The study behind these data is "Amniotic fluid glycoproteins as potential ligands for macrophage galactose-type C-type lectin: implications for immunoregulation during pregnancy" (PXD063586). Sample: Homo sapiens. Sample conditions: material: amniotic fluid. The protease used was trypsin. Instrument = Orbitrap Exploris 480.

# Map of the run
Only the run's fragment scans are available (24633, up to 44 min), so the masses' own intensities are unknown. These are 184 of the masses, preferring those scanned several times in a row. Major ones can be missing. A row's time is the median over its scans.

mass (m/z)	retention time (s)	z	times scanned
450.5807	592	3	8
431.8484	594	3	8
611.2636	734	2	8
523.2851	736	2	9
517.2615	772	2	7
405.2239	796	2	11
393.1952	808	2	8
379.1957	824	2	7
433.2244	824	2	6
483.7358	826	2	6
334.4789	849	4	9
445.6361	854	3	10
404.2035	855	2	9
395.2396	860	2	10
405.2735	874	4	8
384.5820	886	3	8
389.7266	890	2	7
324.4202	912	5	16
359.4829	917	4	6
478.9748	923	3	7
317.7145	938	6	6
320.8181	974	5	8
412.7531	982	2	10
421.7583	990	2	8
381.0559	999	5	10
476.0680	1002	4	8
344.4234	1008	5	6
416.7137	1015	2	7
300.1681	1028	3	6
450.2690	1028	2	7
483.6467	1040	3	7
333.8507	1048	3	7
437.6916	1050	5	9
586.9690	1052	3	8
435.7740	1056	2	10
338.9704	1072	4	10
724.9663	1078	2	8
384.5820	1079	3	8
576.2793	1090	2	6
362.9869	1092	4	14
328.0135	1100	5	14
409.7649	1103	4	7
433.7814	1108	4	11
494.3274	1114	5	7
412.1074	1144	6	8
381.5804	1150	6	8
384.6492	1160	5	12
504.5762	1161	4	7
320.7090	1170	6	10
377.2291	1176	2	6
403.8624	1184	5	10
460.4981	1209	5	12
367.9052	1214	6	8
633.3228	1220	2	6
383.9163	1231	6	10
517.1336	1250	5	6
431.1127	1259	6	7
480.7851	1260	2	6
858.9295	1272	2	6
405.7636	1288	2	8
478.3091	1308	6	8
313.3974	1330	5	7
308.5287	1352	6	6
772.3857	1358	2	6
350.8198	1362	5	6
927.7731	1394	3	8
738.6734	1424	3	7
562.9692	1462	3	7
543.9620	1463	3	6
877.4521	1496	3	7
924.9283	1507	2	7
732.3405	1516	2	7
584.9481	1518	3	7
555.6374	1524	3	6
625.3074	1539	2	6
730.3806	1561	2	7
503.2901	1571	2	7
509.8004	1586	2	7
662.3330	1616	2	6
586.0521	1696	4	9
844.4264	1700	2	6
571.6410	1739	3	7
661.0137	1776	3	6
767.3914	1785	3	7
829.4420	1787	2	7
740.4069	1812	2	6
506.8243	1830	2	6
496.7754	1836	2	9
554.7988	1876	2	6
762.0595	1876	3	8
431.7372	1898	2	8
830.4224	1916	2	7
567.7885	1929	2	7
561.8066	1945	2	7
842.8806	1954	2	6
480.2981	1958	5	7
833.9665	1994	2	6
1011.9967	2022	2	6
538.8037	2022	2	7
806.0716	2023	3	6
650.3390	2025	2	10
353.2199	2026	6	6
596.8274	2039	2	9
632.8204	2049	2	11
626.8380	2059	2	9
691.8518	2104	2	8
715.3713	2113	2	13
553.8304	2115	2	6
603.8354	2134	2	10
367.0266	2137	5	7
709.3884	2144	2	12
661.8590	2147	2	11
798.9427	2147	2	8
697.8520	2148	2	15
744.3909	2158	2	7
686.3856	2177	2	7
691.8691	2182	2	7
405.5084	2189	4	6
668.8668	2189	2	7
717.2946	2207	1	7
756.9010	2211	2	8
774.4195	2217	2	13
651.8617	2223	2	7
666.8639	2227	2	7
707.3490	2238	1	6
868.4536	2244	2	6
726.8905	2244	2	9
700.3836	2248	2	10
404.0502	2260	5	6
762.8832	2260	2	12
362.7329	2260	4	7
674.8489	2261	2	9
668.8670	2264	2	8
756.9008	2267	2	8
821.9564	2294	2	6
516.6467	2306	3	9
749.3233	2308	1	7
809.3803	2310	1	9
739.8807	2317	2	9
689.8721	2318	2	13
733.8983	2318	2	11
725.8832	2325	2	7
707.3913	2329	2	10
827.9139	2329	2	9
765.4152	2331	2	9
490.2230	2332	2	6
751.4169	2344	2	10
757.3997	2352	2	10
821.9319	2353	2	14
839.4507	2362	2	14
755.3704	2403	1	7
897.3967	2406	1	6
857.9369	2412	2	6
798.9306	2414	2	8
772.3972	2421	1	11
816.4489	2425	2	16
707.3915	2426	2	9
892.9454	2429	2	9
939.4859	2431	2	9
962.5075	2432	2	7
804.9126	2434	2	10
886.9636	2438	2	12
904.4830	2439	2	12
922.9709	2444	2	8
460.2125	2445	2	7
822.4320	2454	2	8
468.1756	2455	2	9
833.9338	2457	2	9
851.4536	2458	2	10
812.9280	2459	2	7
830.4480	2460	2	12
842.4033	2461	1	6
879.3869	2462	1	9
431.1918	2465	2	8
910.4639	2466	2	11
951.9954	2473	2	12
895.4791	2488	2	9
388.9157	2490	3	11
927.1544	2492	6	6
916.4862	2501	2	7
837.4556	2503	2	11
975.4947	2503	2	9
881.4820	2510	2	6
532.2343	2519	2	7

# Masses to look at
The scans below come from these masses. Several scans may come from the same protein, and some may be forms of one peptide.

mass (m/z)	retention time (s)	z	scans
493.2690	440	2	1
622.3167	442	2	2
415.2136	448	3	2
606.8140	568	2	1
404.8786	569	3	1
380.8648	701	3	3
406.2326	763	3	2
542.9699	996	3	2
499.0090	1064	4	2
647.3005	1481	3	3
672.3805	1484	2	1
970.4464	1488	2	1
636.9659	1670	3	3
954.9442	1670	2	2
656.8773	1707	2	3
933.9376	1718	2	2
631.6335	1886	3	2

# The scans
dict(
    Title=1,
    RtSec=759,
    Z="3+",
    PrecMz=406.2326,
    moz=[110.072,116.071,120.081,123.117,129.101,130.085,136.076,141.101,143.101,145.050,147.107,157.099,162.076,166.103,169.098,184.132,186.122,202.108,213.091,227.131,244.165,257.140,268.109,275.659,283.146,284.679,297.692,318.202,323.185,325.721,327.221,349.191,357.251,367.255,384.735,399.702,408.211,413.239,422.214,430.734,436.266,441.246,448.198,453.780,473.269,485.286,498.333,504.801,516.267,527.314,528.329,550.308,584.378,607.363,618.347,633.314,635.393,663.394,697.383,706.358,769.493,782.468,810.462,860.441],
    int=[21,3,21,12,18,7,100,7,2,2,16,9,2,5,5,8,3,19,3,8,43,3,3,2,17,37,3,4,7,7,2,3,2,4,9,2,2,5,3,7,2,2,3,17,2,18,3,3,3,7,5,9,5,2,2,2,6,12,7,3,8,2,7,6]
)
ID: YFHK[Carbamidomethyl]LNIPK [probable]
Protein: Apolipoprotein B-100 (APOB, P04114)
Ion assignments:
110.072  Imm-H
120.081  Imm-F
129.101  y1-H2O
130.085  y1-NH3
136.076  Imm-Y
244.165  y2
283.146  a2
323.185  internal HK[Carbamidomethyl]
357.251  y3
422.214  b6-NH3++
436.266  internal HK[Carbamidomethyl]L
448.198  b3
453.780  y7++
527.314  y8++
550.308  internal HK[Carbamidomethyl]LN
584.378  y5
633.314  b4
769.493  y6
860.441  b6

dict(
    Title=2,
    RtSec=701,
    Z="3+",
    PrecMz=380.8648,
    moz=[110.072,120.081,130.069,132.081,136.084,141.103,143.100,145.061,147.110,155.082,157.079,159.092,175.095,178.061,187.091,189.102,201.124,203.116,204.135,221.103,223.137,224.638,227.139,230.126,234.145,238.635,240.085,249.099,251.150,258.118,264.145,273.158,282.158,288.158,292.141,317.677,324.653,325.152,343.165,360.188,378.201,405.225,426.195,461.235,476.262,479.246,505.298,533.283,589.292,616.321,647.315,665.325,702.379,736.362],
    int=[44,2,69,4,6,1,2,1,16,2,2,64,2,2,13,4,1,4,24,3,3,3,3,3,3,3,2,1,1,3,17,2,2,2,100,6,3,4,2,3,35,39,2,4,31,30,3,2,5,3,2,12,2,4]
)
ID: [Delta:H(2)C(2)]-AGHIAWTSSGK [probable]
Protein: Apolipoprotein B-100 (APOB, P04114)
Ion assignments:
110.072  Imm-H
145.061  internal SG
155.082  b2
159.092  Imm-W
203.116  b4++
204.135  y2
238.635  b5++
251.150  internal HI
264.145  a3
273.158  y3-H2O
292.141  b3
324.653  y6-NH3++
360.188  y4-H2O
378.201  y4
405.225  b4
461.235  y5-H2O
476.262  b5
479.246  y5
647.315  y6-H2O
665.325  y6
736.362  y7

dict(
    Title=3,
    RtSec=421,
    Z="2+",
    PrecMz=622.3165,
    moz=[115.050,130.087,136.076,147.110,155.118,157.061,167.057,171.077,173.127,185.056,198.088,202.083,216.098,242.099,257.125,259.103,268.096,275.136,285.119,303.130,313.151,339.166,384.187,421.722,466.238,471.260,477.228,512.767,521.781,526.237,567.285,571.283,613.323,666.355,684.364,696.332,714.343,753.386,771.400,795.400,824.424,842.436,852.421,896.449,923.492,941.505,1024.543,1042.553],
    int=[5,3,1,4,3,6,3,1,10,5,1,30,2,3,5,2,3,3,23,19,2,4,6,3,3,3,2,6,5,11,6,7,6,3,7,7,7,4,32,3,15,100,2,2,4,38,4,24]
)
ID: SNTVASLH[Carbamidomethyl]TEK [possible]; or SNTVASLHTE[Carbamidomethyl]K [unlikely]
Protein: Apolipoprotein B-100 (APOB, P04114), if the peptide is right
Ion assignments, taking the likeliest candidate:
130.087  y1-NH3
185.056  b2-NH3
198.088  internal NT-H2O
202.083  b2
216.098  internal NT
275.136  a3
285.119  b3-H2O
303.130  b3
384.187  b4-H2O
421.722  y7++
466.238  internal ASLH[Carbamidomethyl]
471.260  y8++
521.781  y9++
571.283  y4
666.355  y5-H2O
684.364  y5
753.386  y6-H2O
771.400  y6
824.424  y7-H2O
842.436  y7
923.492  y8-H2O
941.505  y8
1024.543  y9-H2O
1042.553  y9

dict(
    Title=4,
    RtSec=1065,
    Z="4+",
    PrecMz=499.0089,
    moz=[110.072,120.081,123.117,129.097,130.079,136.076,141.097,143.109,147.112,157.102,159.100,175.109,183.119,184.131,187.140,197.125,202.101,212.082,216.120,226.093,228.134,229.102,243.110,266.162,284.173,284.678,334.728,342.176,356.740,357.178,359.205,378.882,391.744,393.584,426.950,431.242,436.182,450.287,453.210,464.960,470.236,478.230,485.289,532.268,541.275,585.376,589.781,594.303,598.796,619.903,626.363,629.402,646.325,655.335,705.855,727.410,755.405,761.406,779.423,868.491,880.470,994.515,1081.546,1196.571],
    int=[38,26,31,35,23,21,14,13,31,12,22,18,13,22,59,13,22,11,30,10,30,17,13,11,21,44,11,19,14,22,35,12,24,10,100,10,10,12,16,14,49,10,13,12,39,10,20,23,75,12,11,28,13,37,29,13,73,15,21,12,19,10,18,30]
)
ID: INNQLTLDSNTK[Carbamidomethyl]YFHK [probable]
Protein: Apolipoprotein B-100 (APOB, P04114)
Ion assignments:
110.072  Imm-H
120.081  Imm-F
136.076  Imm-Y
147.112  y1
216.120  y3++
228.134  b2
243.110  internal NQ
266.162  y2-H2O
284.173  y2
342.176  b3
431.242  y3
453.210  b4-NH3
470.236  b4
532.268  y8-H2O++
541.275  y8++
589.781  y9-H2O++
594.303  y4
598.796  y9++
646.325  y10-H2O++
655.335  y10++
705.855  y11++
779.423  y5
880.470  y6
994.515  y7
1081.546  y8
1196.571  y9

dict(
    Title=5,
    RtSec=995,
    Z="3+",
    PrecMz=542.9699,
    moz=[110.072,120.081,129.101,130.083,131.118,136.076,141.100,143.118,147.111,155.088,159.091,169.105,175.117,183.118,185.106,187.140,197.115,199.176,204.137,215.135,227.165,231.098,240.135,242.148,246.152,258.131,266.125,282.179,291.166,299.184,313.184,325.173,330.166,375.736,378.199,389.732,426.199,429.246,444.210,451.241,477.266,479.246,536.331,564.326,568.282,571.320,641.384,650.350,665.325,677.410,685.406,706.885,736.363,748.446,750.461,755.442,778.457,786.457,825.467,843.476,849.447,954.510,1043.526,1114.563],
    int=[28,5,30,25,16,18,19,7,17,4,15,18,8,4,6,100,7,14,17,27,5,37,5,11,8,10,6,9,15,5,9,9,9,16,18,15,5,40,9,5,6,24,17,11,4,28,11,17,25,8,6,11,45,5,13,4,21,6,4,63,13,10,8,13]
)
Against scan 2, this peptide measures about 486.32 Da heavier. Recurring here: that scan's y2, y4, y5, y6 and y7. Moved by the same mass: scan 2's b3 to 778.457 (b7 here).
ID: TLLK[Carbamidomethyl]AGHIAWTSSGK [probable]
Protein: Apolipoprotein B-100 (APOB, P04114)
Ion assignments:
110.072  Imm-H
147.111  y1
159.091  Imm-W
204.137  y2
266.125  internal AGH
291.166  y3
378.199  y4
389.732  b7++
451.241  internal K[Carbamidomethyl]AGH
479.246  y5
650.350  y12++
665.325  y6
706.885  y13++
736.363  y7
750.461  a7
778.457  b7
849.447  y8
1043.526  y10
1114.563  y11

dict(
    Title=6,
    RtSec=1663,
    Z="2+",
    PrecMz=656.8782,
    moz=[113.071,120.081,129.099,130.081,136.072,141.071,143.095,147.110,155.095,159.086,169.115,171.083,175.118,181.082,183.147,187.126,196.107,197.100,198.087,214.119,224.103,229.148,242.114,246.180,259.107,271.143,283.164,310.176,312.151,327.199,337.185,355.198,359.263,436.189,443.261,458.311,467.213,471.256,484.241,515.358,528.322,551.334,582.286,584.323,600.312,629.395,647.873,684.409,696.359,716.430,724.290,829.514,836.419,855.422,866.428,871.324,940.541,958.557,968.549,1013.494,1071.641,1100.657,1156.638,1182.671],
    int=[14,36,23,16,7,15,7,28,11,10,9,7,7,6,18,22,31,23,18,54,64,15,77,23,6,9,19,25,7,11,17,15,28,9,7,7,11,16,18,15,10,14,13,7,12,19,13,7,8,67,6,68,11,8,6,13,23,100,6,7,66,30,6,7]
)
ID: [Delta:H(2)C(2)]-NTLELSNGVIVK [probable]
Protein: Apolipoprotein B-100 (APOB, P04114)
Ion assignments:
113.071  a1
147.110  y1
214.119  a2
224.103  b2-H2O
242.114  b2
246.180  y2
271.143  internal NGV
327.199  a3
337.185  b3-H2O
355.198  b3
359.263  y3
467.213  b4-NH3
484.241  b4
515.358  y5
629.395  y6
647.873  prec-H2O++
716.430  y7
829.514  y8
855.422  b8
940.541  y9-H2O
958.557  y9
1071.641  y10

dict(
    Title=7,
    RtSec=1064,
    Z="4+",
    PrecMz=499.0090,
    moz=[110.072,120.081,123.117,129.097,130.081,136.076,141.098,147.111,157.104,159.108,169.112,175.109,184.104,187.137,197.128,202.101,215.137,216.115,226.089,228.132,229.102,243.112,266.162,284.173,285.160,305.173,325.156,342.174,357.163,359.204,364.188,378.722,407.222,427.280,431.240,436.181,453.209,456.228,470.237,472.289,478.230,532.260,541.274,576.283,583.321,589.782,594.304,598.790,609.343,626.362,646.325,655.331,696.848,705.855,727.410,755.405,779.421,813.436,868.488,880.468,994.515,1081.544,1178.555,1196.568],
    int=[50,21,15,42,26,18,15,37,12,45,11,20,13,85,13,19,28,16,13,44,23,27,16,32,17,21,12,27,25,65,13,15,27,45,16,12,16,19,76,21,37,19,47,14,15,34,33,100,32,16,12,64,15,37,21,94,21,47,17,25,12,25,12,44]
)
Same precursor as scan 4 and at about the same time. The peaks in common include scan 4's y6, y7, y8, y8++, y9, y9++, y10++ and y11++.
ID: INNQLTLDSNTK[Carbamidomethyl]YFHK [probable]
Protein: Apolipoprotein B-100 (APOB, P04114)
Ion assignments:
110.072  Imm-H
120.081  Imm-F
136.076  Imm-Y
147.111  y1
197.128  internal LT-H2O
215.137  internal LT
228.132  b2
266.162  y2-H2O
284.173  y2
342.174  b3
431.240  y3
453.209  b4-NH3
470.237  b4
541.274  y8++
583.321  b5
589.782  y9-H2O++
594.304  y4
598.790  y9++
646.325  y10-H2O++
655.331  y10++
696.848  y11-H2O++
705.855  y11++
779.421  y5
880.468  y6
994.515  y7
1081.544  y8
1178.555  y9-H2O
1196.568  y9

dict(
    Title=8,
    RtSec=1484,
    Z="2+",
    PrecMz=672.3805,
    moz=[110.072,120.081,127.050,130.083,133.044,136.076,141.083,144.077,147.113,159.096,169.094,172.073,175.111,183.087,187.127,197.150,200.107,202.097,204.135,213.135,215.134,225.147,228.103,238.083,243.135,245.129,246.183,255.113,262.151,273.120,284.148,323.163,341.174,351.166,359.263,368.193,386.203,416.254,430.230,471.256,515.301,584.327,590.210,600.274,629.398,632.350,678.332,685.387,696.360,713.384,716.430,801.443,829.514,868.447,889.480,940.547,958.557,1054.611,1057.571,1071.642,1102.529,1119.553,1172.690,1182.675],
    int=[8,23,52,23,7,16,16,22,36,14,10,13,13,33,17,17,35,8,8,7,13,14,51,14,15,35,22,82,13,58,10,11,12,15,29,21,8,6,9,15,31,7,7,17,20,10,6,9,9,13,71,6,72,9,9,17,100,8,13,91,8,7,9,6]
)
Against scan 6, the neutral mass is about 31.00 Da heavier. The peaks in common include scan 6's y1, y2, y3, y6, y7, y8, y9 and y10. Shifted by that mass: that scan's b2 to 273.120, b3 to 386.203.
ID: [Carbamidomethyl]-NTLELSNGVIVK [probable]
Protein: Apolipoprotein B-100 (APOB, P04114)
Ion assignments:
144.077  a1
147.113  y1
172.073  b1
243.135  internal LE
246.183  y2
273.120  b2
359.263  y3
368.193  b3-H2O
386.203  b3
629.398  y6
716.430  y7
829.514  y8
940.547  y9-H2O
958.557  y9
1054.611  y10-NH3
1071.642  y10
1172.690  y11

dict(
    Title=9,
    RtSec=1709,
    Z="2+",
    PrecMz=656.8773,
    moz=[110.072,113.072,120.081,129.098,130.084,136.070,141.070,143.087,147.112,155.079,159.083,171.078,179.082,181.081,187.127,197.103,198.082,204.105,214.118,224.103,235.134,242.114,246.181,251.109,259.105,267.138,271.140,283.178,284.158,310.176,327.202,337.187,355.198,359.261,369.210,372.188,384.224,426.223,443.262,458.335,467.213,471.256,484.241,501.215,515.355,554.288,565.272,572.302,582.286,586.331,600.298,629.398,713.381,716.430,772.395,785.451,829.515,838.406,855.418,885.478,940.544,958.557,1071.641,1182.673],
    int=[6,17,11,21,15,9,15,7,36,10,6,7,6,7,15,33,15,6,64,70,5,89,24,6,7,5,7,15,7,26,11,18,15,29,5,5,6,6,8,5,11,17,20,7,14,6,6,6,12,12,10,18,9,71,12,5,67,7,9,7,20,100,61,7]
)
The same precursor as scan 6. The peaks in common include scan 6's y1, y2, y5, y6, y7, y8, y9 and y10.
ID: [Delta:H(2)C(2)]-NTLELSNGVIVK [probable]
Protein: Apolipoprotein B-100 (APOB, P04114)
Ion assignments:
113.072  a1
130.084  y1-NH3
147.112  y1
214.118  a2
224.103  b2-H2O
242.114  b2
246.181  y2
259.105  internal SNG
271.140  internal NGV
327.202  a3
337.187  b3-H2O
355.198  b3
372.188  internal LSNG
384.224  internal NGVI
458.335  y4
467.213  b4-NH3
484.241  b4
515.355  y5
629.398  y6
716.430  y7
829.515  y8
855.418  b8
940.544  y9-H2O
958.557  y9
1071.641  y10

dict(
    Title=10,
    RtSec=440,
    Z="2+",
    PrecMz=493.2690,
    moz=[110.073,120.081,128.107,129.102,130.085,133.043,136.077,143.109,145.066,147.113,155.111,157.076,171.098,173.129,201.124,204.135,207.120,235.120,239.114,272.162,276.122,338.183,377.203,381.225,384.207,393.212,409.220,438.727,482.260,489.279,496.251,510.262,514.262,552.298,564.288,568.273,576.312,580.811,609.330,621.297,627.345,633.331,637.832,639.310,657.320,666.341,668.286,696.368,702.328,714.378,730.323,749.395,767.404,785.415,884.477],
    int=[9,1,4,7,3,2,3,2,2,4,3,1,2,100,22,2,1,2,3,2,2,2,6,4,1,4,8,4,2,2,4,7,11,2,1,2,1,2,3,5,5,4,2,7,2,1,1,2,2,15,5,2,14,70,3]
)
ID: TVASLHTEK [confident]
Protein: Apolipoprotein B-100 (APOB, P04114)
Ion assignments:
110.073  Imm-H
129.102  y1-H2O
130.085  y1-NH3
147.113  y1
173.129  a2
201.124  b2
239.114  internal HT
272.162  b3
338.183  internal SLH
377.203  y3
384.207  y7-H2O++
393.212  y7++
409.220  internal ASLH
496.251  y4-H2O
514.262  y4
609.330  b6
627.345  y5
696.368  y6-H2O
714.378  y6
767.404  y7-H2O
785.415  y7
884.477  y8

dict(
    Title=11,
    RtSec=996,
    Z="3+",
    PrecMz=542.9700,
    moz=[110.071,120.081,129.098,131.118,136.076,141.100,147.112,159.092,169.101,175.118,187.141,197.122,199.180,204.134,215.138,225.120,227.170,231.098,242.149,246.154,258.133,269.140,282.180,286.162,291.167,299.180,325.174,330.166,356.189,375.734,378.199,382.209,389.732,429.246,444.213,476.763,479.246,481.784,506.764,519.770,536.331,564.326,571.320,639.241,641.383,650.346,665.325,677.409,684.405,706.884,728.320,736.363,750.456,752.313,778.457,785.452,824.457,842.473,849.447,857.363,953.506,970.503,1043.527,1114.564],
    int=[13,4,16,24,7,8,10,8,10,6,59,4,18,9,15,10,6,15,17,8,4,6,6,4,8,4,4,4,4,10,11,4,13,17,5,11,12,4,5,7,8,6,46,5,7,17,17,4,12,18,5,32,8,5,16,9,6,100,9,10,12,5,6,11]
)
The same precursor as scan 5 and at about the same time. The peaks in common include scan 5's y5, y6, y7, y8, y10, y11, y12++ and y13++.
ID: TLLK[Carbamidomethyl]AGHIAWTSSGK [probable]
Protein: Apolipoprotein B-100 (APOB, P04114)
Ion assignments:
110.071  Imm-H
147.112  y1
159.092  Imm-W
187.141  a2
204.134  y2
215.138  b2
291.167  y3
378.199  y4
389.732  b7++
479.246  y5
650.346  y12++
665.325  y6
706.884  y13++
736.363  y7
778.457  b7
849.447  y8
1043.527  y10
1114.564  y11

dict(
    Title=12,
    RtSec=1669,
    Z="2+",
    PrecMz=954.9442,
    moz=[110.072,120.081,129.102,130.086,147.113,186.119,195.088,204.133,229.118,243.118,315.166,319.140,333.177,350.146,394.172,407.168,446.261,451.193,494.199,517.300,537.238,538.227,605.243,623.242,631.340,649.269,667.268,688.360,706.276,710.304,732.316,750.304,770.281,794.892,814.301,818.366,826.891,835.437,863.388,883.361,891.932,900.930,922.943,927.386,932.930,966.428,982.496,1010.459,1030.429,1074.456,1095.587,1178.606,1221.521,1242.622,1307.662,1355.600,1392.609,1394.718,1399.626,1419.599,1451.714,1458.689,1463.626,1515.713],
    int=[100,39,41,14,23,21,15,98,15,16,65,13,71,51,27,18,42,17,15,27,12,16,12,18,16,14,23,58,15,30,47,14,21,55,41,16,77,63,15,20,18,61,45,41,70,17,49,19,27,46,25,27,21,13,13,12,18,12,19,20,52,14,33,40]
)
ID: [Delta:H(2)C(2)]-TEHGSEM[Oxidation]LFFGNAIEGK [likely]
Protein: Apolipoprotein B-100 (APOB, P04114), if the peptide is right
Ion assignments:
110.072  Imm-H
120.081  Imm-F
129.102  y1-H2O
130.086  y1-NH3
147.113  y1
195.088  internal HG
204.133  y2
229.118  a2
315.166  y3-H2O
319.140  internal FGN
333.177  y3
394.172  b3
446.261  y4
451.193  b4
517.300  y5
537.238  internal EM[Oxidation]LF
538.227  b5
631.340  y6
667.268  b6
688.360  y7
732.316  b13++
750.304  b7-CH4SO
794.892  y15-CH4SO++
814.301  b7
826.891  y15++
835.437  y8
863.388  b8-CH4SO
922.943  prec-CH4SO++
927.386  b8
982.496  y9
1010.459  b9-CH4SO
1074.456  b9
1095.587  y10
1221.521  b10
1242.622  y11
1307.662  y12-CH4SO
1399.626  b13-CH4SO
1451.714  y14-CH4SO
1458.689  y13
1463.626  b13
1515.713  y14

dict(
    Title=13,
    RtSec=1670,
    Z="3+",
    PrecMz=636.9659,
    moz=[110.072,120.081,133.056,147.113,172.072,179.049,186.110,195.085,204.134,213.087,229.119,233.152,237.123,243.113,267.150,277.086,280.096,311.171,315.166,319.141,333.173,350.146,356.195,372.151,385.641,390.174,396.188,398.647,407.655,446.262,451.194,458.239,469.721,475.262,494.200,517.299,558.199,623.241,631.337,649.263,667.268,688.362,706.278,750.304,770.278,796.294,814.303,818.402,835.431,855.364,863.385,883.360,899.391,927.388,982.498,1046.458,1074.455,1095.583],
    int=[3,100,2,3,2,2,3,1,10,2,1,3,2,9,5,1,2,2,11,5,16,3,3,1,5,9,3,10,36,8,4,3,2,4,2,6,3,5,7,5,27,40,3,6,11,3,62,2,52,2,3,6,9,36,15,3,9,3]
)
ID: [Delta:H(2)C(2)]-TEHGSEM[Oxidation]LFFGNAIEGK [possible]
Protein: Apolipoprotein B-100 (APOB, P04114), if the peptide is right
Ion assignments:
110.072  Imm-H
120.081  Imm-F
147.113  y1
172.072  internal GN
204.134  y2
229.119  a2
277.086  internal EM[Oxidation]
315.166  y3-H2O
319.141  internal FGN
333.173  y3
356.195  internal GNAI
390.174  internal FGNA
398.647  b7-H2O++
407.655  b7++
446.262  y4
451.194  b4
517.299  y5
631.337  y6
649.263  b6-H2O
667.268  b6
688.362  y7
750.304  b7-CH4SO
796.294  b7-H2O
814.303  b7
818.402  y8-NH3
835.431  y8
863.385  b8-CH4SO
899.391  a8
927.388  b8
982.498  y9
1046.458  a9
1074.455  b9
1095.583  y10

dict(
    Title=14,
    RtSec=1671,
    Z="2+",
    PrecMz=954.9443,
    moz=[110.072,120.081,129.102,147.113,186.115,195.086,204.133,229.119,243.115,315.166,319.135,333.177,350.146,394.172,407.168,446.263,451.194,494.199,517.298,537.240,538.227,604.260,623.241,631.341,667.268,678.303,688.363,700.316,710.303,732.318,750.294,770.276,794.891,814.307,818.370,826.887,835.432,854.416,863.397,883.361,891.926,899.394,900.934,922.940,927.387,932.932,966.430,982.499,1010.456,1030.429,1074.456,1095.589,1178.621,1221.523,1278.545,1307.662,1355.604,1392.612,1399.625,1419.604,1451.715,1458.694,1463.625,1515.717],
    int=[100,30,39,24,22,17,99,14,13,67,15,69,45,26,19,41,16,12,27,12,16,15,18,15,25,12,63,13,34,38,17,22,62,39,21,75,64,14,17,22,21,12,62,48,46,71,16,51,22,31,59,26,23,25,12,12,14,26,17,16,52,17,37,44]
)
ID: [Delta:H(2)C(2)]-TEHGSEM[Oxidation]LFFGNAIEGK [likely]
Protein: Apolipoprotein B-100 (APOB, P04114), if the peptide is right
Ion assignments:
110.072  Imm-H
120.081  Imm-F
129.102  y1-H2O
147.113  y1
195.086  internal HG
204.133  y2
229.119  a2
315.166  y3-H2O
333.177  y3
394.172  b3
446.263  y4
451.194  b4
517.298  y5
537.240  internal EM[Oxidation]LF
538.227  b5
631.341  y6
667.268  b6
688.363  y7
732.318  b13++
794.891  y15-CH4SO++
814.307  b7
818.370  y15-NH3++
826.887  y15++
835.432  y8
899.394  a8
922.940  prec-CH4SO++
927.387  b8
982.499  y9
1010.456  b9-CH4SO
1074.456  b9
1095.589  y10
1178.621  y11-CH4SO
1221.523  b10
1278.545  b11
1307.662  y12-CH4SO
1399.625  b13-CH4SO
1451.715  y14-CH4SO
1458.694  y13
1463.625  b13
1515.717  y14

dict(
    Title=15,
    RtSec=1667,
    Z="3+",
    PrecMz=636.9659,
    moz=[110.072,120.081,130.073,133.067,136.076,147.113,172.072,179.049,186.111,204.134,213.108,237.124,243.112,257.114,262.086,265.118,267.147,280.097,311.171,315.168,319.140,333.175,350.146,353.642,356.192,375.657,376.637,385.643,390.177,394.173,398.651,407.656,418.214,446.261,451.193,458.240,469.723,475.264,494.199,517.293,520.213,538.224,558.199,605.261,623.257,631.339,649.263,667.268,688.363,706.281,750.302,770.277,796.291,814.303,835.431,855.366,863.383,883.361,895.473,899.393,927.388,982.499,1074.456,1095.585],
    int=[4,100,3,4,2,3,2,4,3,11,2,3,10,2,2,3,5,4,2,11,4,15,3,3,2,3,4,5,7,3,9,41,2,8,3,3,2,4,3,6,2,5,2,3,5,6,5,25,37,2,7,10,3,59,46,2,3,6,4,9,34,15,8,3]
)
ID: [Delta:H(2)C(2)]-TEHGSEM[Oxidation]LFFGNAIEGK [probable]
Protein: Apolipoprotein B-100 (APOB, P04114)
Ion assignments:
110.072  Imm-H
120.081  Imm-F
147.113  y1
172.072  internal GN
204.134  y2
257.114  b2
315.168  y3-H2O
319.140  internal FGN
333.175  y3
356.192  internal GNAI
390.177  internal FGNA
394.173  b3
398.651  b7-H2O++
407.656  b7++
446.261  y4
451.193  b4
517.293  y5
520.213  b5-H2O
538.224  b5
631.339  y6
649.263  b6-H2O
667.268  b6
688.363  y7
750.302  b7-CH4SO
796.291  b7-H2O
814.303  b7
835.431  y8
899.393  a8
927.388  b8
982.499  y9
1074.456  b9
1095.585  y10

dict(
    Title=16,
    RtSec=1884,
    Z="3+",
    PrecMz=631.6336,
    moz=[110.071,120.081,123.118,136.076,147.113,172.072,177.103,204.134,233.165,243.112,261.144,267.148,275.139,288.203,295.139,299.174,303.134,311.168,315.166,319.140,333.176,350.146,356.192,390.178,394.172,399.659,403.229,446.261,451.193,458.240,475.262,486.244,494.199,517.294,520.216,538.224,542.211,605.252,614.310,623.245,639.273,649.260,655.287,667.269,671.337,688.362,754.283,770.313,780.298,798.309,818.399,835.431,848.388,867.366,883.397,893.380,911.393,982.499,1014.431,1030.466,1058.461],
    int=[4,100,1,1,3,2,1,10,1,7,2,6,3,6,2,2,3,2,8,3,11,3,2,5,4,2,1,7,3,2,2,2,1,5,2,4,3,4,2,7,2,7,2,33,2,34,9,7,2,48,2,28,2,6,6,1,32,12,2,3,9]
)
Against scan 15, this peptide measures about 16.00 Da lighter. The peaks in common include that scan's y1, y2, y3, y4, y5, y7, y8 and y9. Moved by the same mass, divided by the ion's charge: that scan's b7 to 798.309, b7++ to 399.659, b8 to 911.393, b9 to 1058.461.
ID: [Delta:H(2)C(2)]-TEHGSEMLFFGNAIEGK [probable]
Protein: Apolipoprotein B-100 (APOB, P04114)
Ion assignments:
110.071  Imm-H
120.081  Imm-F
147.113  y1
172.072  internal GN
204.134  y2
315.166  y3-H2O
319.140  internal FGN
333.176  y3
356.192  internal GNAI
390.178  internal FGNA
394.172  b3
399.659  b7++
446.261  y4
451.193  b4
517.294  y5
520.216  b5-H2O
538.224  b5
614.310  y6-NH3
639.273  a6
649.260  b6-H2O
667.269  b6
671.337  y7-NH3
688.362  y7
770.313  a7
780.298  b7-H2O
798.309  b7
818.399  y8-NH3
835.431  y8
883.397  a8
893.380  b8-H2O
911.393  b8
982.499  y9
1030.466  a9
1058.461  b9

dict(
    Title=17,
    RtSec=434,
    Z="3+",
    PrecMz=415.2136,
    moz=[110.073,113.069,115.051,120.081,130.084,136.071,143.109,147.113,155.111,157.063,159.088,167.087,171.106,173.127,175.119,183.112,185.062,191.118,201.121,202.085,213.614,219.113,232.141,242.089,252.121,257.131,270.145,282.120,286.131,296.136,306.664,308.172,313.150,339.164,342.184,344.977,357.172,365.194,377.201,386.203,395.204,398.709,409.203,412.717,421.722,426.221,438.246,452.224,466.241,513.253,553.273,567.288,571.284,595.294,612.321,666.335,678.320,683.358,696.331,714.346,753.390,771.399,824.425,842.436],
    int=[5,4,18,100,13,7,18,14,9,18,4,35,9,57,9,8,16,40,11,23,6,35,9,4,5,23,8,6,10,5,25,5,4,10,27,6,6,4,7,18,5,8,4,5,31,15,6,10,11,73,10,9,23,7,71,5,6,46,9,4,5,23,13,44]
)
ID: SNTVASLH[Carbamidomethyl]TEK [likely]
Protein: Apolipoprotein B-100 (APOB, P04114), if the peptide is right
Ion assignments:
110.073  Imm-H
130.084  y1-NH3
147.113  y1
202.085  b2
377.201  y3
386.203  y6++
395.204  internal SLH[Carbamidomethyl]
412.717  y7-H2O++
421.722  y7++
466.241  internal ASLH[Carbamidomethyl]
553.273  y4-H2O
571.284  y4
753.390  y6-H2O
771.399  y6
824.425  y7-H2O
842.436  y7

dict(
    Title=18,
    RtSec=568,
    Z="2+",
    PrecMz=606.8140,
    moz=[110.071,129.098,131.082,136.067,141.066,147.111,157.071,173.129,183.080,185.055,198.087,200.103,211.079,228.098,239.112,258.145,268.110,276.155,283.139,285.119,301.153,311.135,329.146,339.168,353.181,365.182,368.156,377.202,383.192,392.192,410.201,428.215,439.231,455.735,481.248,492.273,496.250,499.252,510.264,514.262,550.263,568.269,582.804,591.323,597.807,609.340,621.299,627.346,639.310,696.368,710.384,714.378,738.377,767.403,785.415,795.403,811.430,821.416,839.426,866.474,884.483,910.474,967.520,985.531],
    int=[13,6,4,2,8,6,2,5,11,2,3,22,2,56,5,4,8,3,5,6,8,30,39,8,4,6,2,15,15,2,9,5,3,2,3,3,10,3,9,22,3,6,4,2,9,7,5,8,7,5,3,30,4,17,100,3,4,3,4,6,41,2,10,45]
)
Against scan 10, the neutral mass is about 227.09 Da heavier. The peaks in common include that scan's y1, y3, y4, y5, y6, y7 and y8. Moved by the same mass: scan 10's b2 to 428.215 (b4 here), b3 to 499.252 (b5 here).
ID: [Delta:H(2)C(2)]-SNTVASLHTEK [probable]
Protein: Apolipoprotein B-100 (APOB, P04114)
Ion assignments:
110.071  Imm-H
147.111  y1
200.103  a2
228.098  b2
239.112  internal HT
258.145  y2-H2O
276.155  y2
301.153  a3
311.135  b3-H2O
329.146  b3
368.156  internal HTE
377.202  y3
410.201  b4-H2O
428.215  b4
439.231  internal SLHT
496.250  y4-H2O
499.252  b5
514.262  y4
568.269  b6-H2O
597.807  prec-H2O++
609.340  y5-H2O
627.346  y5
696.368  y6-H2O
714.378  y6
767.403  y7-H2O
785.415  y7
866.474  y8-H2O
884.483  y8
967.520  y9-H2O
985.531  y9

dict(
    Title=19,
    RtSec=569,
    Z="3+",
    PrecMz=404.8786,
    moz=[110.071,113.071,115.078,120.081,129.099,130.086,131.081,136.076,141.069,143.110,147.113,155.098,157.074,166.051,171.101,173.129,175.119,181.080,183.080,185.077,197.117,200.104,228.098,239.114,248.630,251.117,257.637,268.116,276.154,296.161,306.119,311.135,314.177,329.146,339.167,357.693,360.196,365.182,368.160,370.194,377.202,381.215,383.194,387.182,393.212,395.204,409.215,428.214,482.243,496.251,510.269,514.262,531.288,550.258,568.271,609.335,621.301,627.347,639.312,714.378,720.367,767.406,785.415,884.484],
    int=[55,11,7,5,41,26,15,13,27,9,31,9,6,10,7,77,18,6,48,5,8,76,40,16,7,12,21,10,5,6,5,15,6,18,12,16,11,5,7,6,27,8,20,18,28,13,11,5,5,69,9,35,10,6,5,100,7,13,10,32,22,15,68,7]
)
The same neutral mass as scan 18, in a different charge state and at about the same time. Shared peaks include that scan's y1, y2, y3, y4, y5, y6, y7 and y8.
ID: [Delta:H(2)C(2)]-SNTVASLHTEK [probable]
Protein: Apolipoprotein B-100 (APOB, P04114)
Ion assignments:
110.071  Imm-H
130.086  y1-NH3
147.113  y1
200.104  a2
228.098  b2
239.114  internal HT
248.630  y4-H2O++
257.637  y4++
276.154  y2
311.135  b3-H2O
314.177  y5++
329.146  b3
357.693  y6++
377.202  y3
393.212  y7++
428.214  b4
496.251  y4-H2O
514.262  y4
568.271  b6-H2O
609.335  y5-H2O
627.347  y5
714.378  y6
767.406  y7-H2O
785.415  y7
884.484  y8

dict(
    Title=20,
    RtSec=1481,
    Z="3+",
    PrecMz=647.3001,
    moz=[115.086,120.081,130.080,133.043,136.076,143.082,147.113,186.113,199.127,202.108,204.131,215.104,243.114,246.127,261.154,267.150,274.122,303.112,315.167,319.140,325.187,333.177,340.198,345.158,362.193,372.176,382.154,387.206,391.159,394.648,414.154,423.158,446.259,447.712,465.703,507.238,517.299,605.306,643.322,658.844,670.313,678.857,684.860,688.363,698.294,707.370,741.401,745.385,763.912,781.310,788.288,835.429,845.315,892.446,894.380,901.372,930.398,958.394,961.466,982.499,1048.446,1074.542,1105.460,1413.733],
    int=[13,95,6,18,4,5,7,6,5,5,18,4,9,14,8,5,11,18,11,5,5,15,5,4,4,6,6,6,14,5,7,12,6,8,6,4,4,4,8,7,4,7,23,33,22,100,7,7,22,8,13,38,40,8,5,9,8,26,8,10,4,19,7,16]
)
ID: TEH[Carbamidomethyl]GSEM[Oxidation]LFFGNAIEGK [unlikely]; or [Carbamidomethyl]-TEHGSEM[Oxidation]LFFGNAIEGK [unlikely]; or TE[Carbamidomethyl]HGSEM[Oxidation]LFFGNAIEGK [unlikely]; or TEHGSE[Carbamidomethyl]M[Oxidation]LFFGNAIEGK [unlikely]
Protein: Apolipoprotein B-100 (APOB, P04114), if the peptide is right
Ion assignments, taking the likeliest candidate:
120.081  Imm-F
147.113  y1
204.131  y2
315.167  y3-H2O
319.140  internal FGN
333.177  y3
414.154  b7-H2O++
423.158  b7++
446.259  y4
517.299  y5
688.363  y7
781.310  b7-CH4SO
835.429  y8
845.315  b7
930.398  a8
958.394  b8
982.499  y9
1105.460  b9

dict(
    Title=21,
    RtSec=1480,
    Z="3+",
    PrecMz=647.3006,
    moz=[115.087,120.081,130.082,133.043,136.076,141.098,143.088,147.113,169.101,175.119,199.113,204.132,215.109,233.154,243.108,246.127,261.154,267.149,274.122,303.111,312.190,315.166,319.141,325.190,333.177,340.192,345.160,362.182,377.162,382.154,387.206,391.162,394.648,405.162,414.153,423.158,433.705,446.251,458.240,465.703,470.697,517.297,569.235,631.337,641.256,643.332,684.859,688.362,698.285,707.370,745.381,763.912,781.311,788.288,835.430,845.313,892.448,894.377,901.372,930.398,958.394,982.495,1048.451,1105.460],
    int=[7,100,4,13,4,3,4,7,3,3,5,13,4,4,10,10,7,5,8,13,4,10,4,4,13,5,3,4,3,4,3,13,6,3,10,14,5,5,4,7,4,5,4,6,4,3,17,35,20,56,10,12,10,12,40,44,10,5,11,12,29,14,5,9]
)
ID: [Carbamidomethyl]-TEHGSEM[Oxidation]LFFGNAIEGK [unlikely]; or TEH[Carbamidomethyl]GSEM[Oxidation]LFFGNAIEGK [unlikely]; or TE[Carbamidomethyl]HGSEM[Oxidation]LFFGNAIEGK [unlikely]
Protein: Apolipoprotein B-100 (APOB, P04114), if the peptide is right
Ion assignments, taking the likeliest candidate:
120.081  Imm-F
147.113  y1
204.132  y2
243.108  internal GNA
315.166  y3-H2O
319.141  internal FGN
333.177  y3
414.153  b7-H2O++
423.158  b7++
470.697  b8-H2O++
517.297  y5
569.235  b5
631.337  y6
688.362  y7
781.311  b7-CH4SO
835.430  y8
845.313  b7
930.398  a8
958.394  b8
982.495  y9
1105.460  b9

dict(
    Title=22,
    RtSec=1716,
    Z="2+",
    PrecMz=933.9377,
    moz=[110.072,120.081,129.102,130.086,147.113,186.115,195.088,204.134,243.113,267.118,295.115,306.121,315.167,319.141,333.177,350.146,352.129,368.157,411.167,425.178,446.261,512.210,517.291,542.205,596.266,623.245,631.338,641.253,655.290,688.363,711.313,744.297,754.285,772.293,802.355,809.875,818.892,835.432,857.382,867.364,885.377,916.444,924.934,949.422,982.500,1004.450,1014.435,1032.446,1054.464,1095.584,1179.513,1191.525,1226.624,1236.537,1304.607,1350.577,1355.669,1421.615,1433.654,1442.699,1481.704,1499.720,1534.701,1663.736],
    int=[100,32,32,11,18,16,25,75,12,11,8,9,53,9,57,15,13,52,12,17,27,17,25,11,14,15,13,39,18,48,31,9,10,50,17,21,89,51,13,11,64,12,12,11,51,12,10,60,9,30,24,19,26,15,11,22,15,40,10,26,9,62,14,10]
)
Relative to scan 16, this peptide measures about 26.02 Da lighter. Recurring here: that scan's y1, y2, y3, y4, y7, y8 and y9. Shifted by that mass: scan 16's b3 to 368.157, b4 to 425.178, b5 to 512.210, b6 to 641.253, b7 to 772.293.
ID: TEHGSEMLFFGNAIEGK [confident]
Protein: Apolipoprotein B-100 (APOB, P04114)
Ion assignments:
110.072  Imm-H
120.081  Imm-F
129.102  y1-H2O
130.086  y1-NH3
147.113  y1
195.088  internal HG
204.134  y2
315.167  y3-H2O
319.141  internal FGN
333.177  y3
350.146  b3-H2O
368.157  b3
425.178  b4
446.261  y4
512.210  b5
623.245  b6-H2O
631.338  y6
641.253  b6
688.363  y7
711.313  b13++
744.297  a7
754.285  b7-H2O
772.293  b7
818.892  y15++
835.432  y8
857.382  a8
867.364  b8-H2O
885.377  b8
924.934  prec-H2O++
982.500  y9
1004.450  a9
1014.435  b9-H2O
1032.446  b9
1095.584  y10
1179.513  b10
1226.624  y11
1236.537  b11
1350.577  b12
1355.669  y12
1421.615  b13
1442.699  y13
1481.704  y14-H2O
1499.720  y14
1534.701  b14
1663.736  b15

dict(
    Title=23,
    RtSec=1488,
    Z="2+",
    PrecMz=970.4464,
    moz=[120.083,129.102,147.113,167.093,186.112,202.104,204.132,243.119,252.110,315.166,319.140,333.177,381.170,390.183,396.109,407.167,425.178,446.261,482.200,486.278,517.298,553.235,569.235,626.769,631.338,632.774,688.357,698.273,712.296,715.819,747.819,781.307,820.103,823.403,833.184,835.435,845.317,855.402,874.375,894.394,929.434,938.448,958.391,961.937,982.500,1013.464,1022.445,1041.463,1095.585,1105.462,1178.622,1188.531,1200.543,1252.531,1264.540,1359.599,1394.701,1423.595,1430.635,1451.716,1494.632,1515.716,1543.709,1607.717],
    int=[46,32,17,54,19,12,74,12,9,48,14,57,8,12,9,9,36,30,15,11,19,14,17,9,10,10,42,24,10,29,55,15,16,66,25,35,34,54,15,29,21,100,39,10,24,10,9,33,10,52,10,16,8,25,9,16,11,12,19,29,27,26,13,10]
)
Relative to scan 15, the neutral mass is about 31.00 Da heavier. Shared peaks include scan 15's y3, y4, y5, y6, y7, y8, y9 and y10. Shifted by that mass: that scan's b3 to 425.178, b4 to 482.200, b5 to 569.235, b6 to 698.273, b7 to 845.317.
ID: TEH[Carbamidomethyl]GSEM[Oxidation]LFFGNAIEGK [likely]
Protein: Apolipoprotein B-100 (APOB, P04114), if the peptide is right
Ion assignments:
129.102  y1-H2O
147.113  y1
204.132  y2
252.110  internal H[Carbamidomethyl]G
315.166  y3-H2O
319.140  internal FGN
333.177  y3
407.167  b3-H2O
425.178  b3
446.261  y4
482.200  b4
517.298  y5
553.235  b9++
569.235  b5
626.769  b10++
631.338  y6
688.357  y7
698.273  b6
712.296  b12++
747.819  b13++
781.307  b7-CH4SO
823.403  y15-CH4SO++
835.435  y8
845.317  b7
855.402  y15++
894.394  b8-CH4SO
938.448  prec-CH4SO++
958.391  b8
961.937  prec-NH3++
982.500  y9
1041.463  b9-CH4SO
1095.585  y10
1105.462  b9
1178.622  y11-CH4SO
1188.531  b10-CH4SO
1252.531  b10
1359.599  b12-CH4SO
1394.701  y13-CH4SO
1423.595  b12
1430.635  b13-CH4SO
1451.716  y14-CH4SO
1494.632  b13
1515.716  y14
1543.709  b14-CH4SO
1607.717  b14

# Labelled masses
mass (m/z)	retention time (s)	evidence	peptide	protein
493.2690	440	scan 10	TVASLHTEK	APOB
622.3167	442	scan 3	SNTVASLH[Carbamidomethyl]TEK (uncertain)	APOB, if the peptide is right
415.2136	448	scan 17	SNTVASLH[Carbamidomethyl]TEK (uncertain)	APOB, if the peptide is right
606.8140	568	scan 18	[Delta:H(2)C(2)]-SNTVASLHTEK	APOB
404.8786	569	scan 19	[Delta:H(2)C(2)]-SNTVASLHTEK	APOB
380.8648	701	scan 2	[Delta:H(2)C(2)]-AGHIAWTSSGK	APOB
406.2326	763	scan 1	YFHK[Carbamidomethyl]LNIPK	APOB
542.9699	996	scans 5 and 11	TLLK[Carbamidomethyl]AGHIAWTSSGK	APOB
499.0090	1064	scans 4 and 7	INNQLTLDSNTK[Carbamidomethyl]YFHK	APOB
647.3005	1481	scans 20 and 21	TEH[Carbamidomethyl]GSEM[Oxidation]LFFGNAIEGK (only a guess)	APOB, if the peptide is right
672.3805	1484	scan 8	[Carbamidomethyl]-NTLELSNGVIVK	APOB
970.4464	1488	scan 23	TEH[Carbamidomethyl]GSEM[Oxidation]LFFGNAIEGK (uncertain)	APOB, if the peptide is right
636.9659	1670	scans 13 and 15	[Delta:H(2)C(2)]-TEHGSEM[Oxidation]LFFGNAIEGK	APOB
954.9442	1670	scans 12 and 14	[Delta:H(2)C(2)]-TEHGSEM[Oxidation]LFFGNAIEGK (uncertain)	APOB, if the peptide is right
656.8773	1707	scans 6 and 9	[Delta:H(2)C(2)]-NTLELSNGVIVK	APOB
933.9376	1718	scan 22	TEHGSEMLFFGNAIEGK	APOB
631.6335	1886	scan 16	[Delta:H(2)C(2)]-TEHGSEMLFFGNAIEGK	APOB

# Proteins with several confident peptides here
- Scans 1, 2, 4, 5, 6, 7, 8, 9, 10, 11, 15, 16, 18, 19 and 22: 8 peptides of Apolipoprotein B-100 (APOB, P04114). These scans cover residues 2837-2897 and 2912-2926 of its 4563 residues. Scans 3, 12, 13, 14, 17, 20, 21 and 23 may belong here too.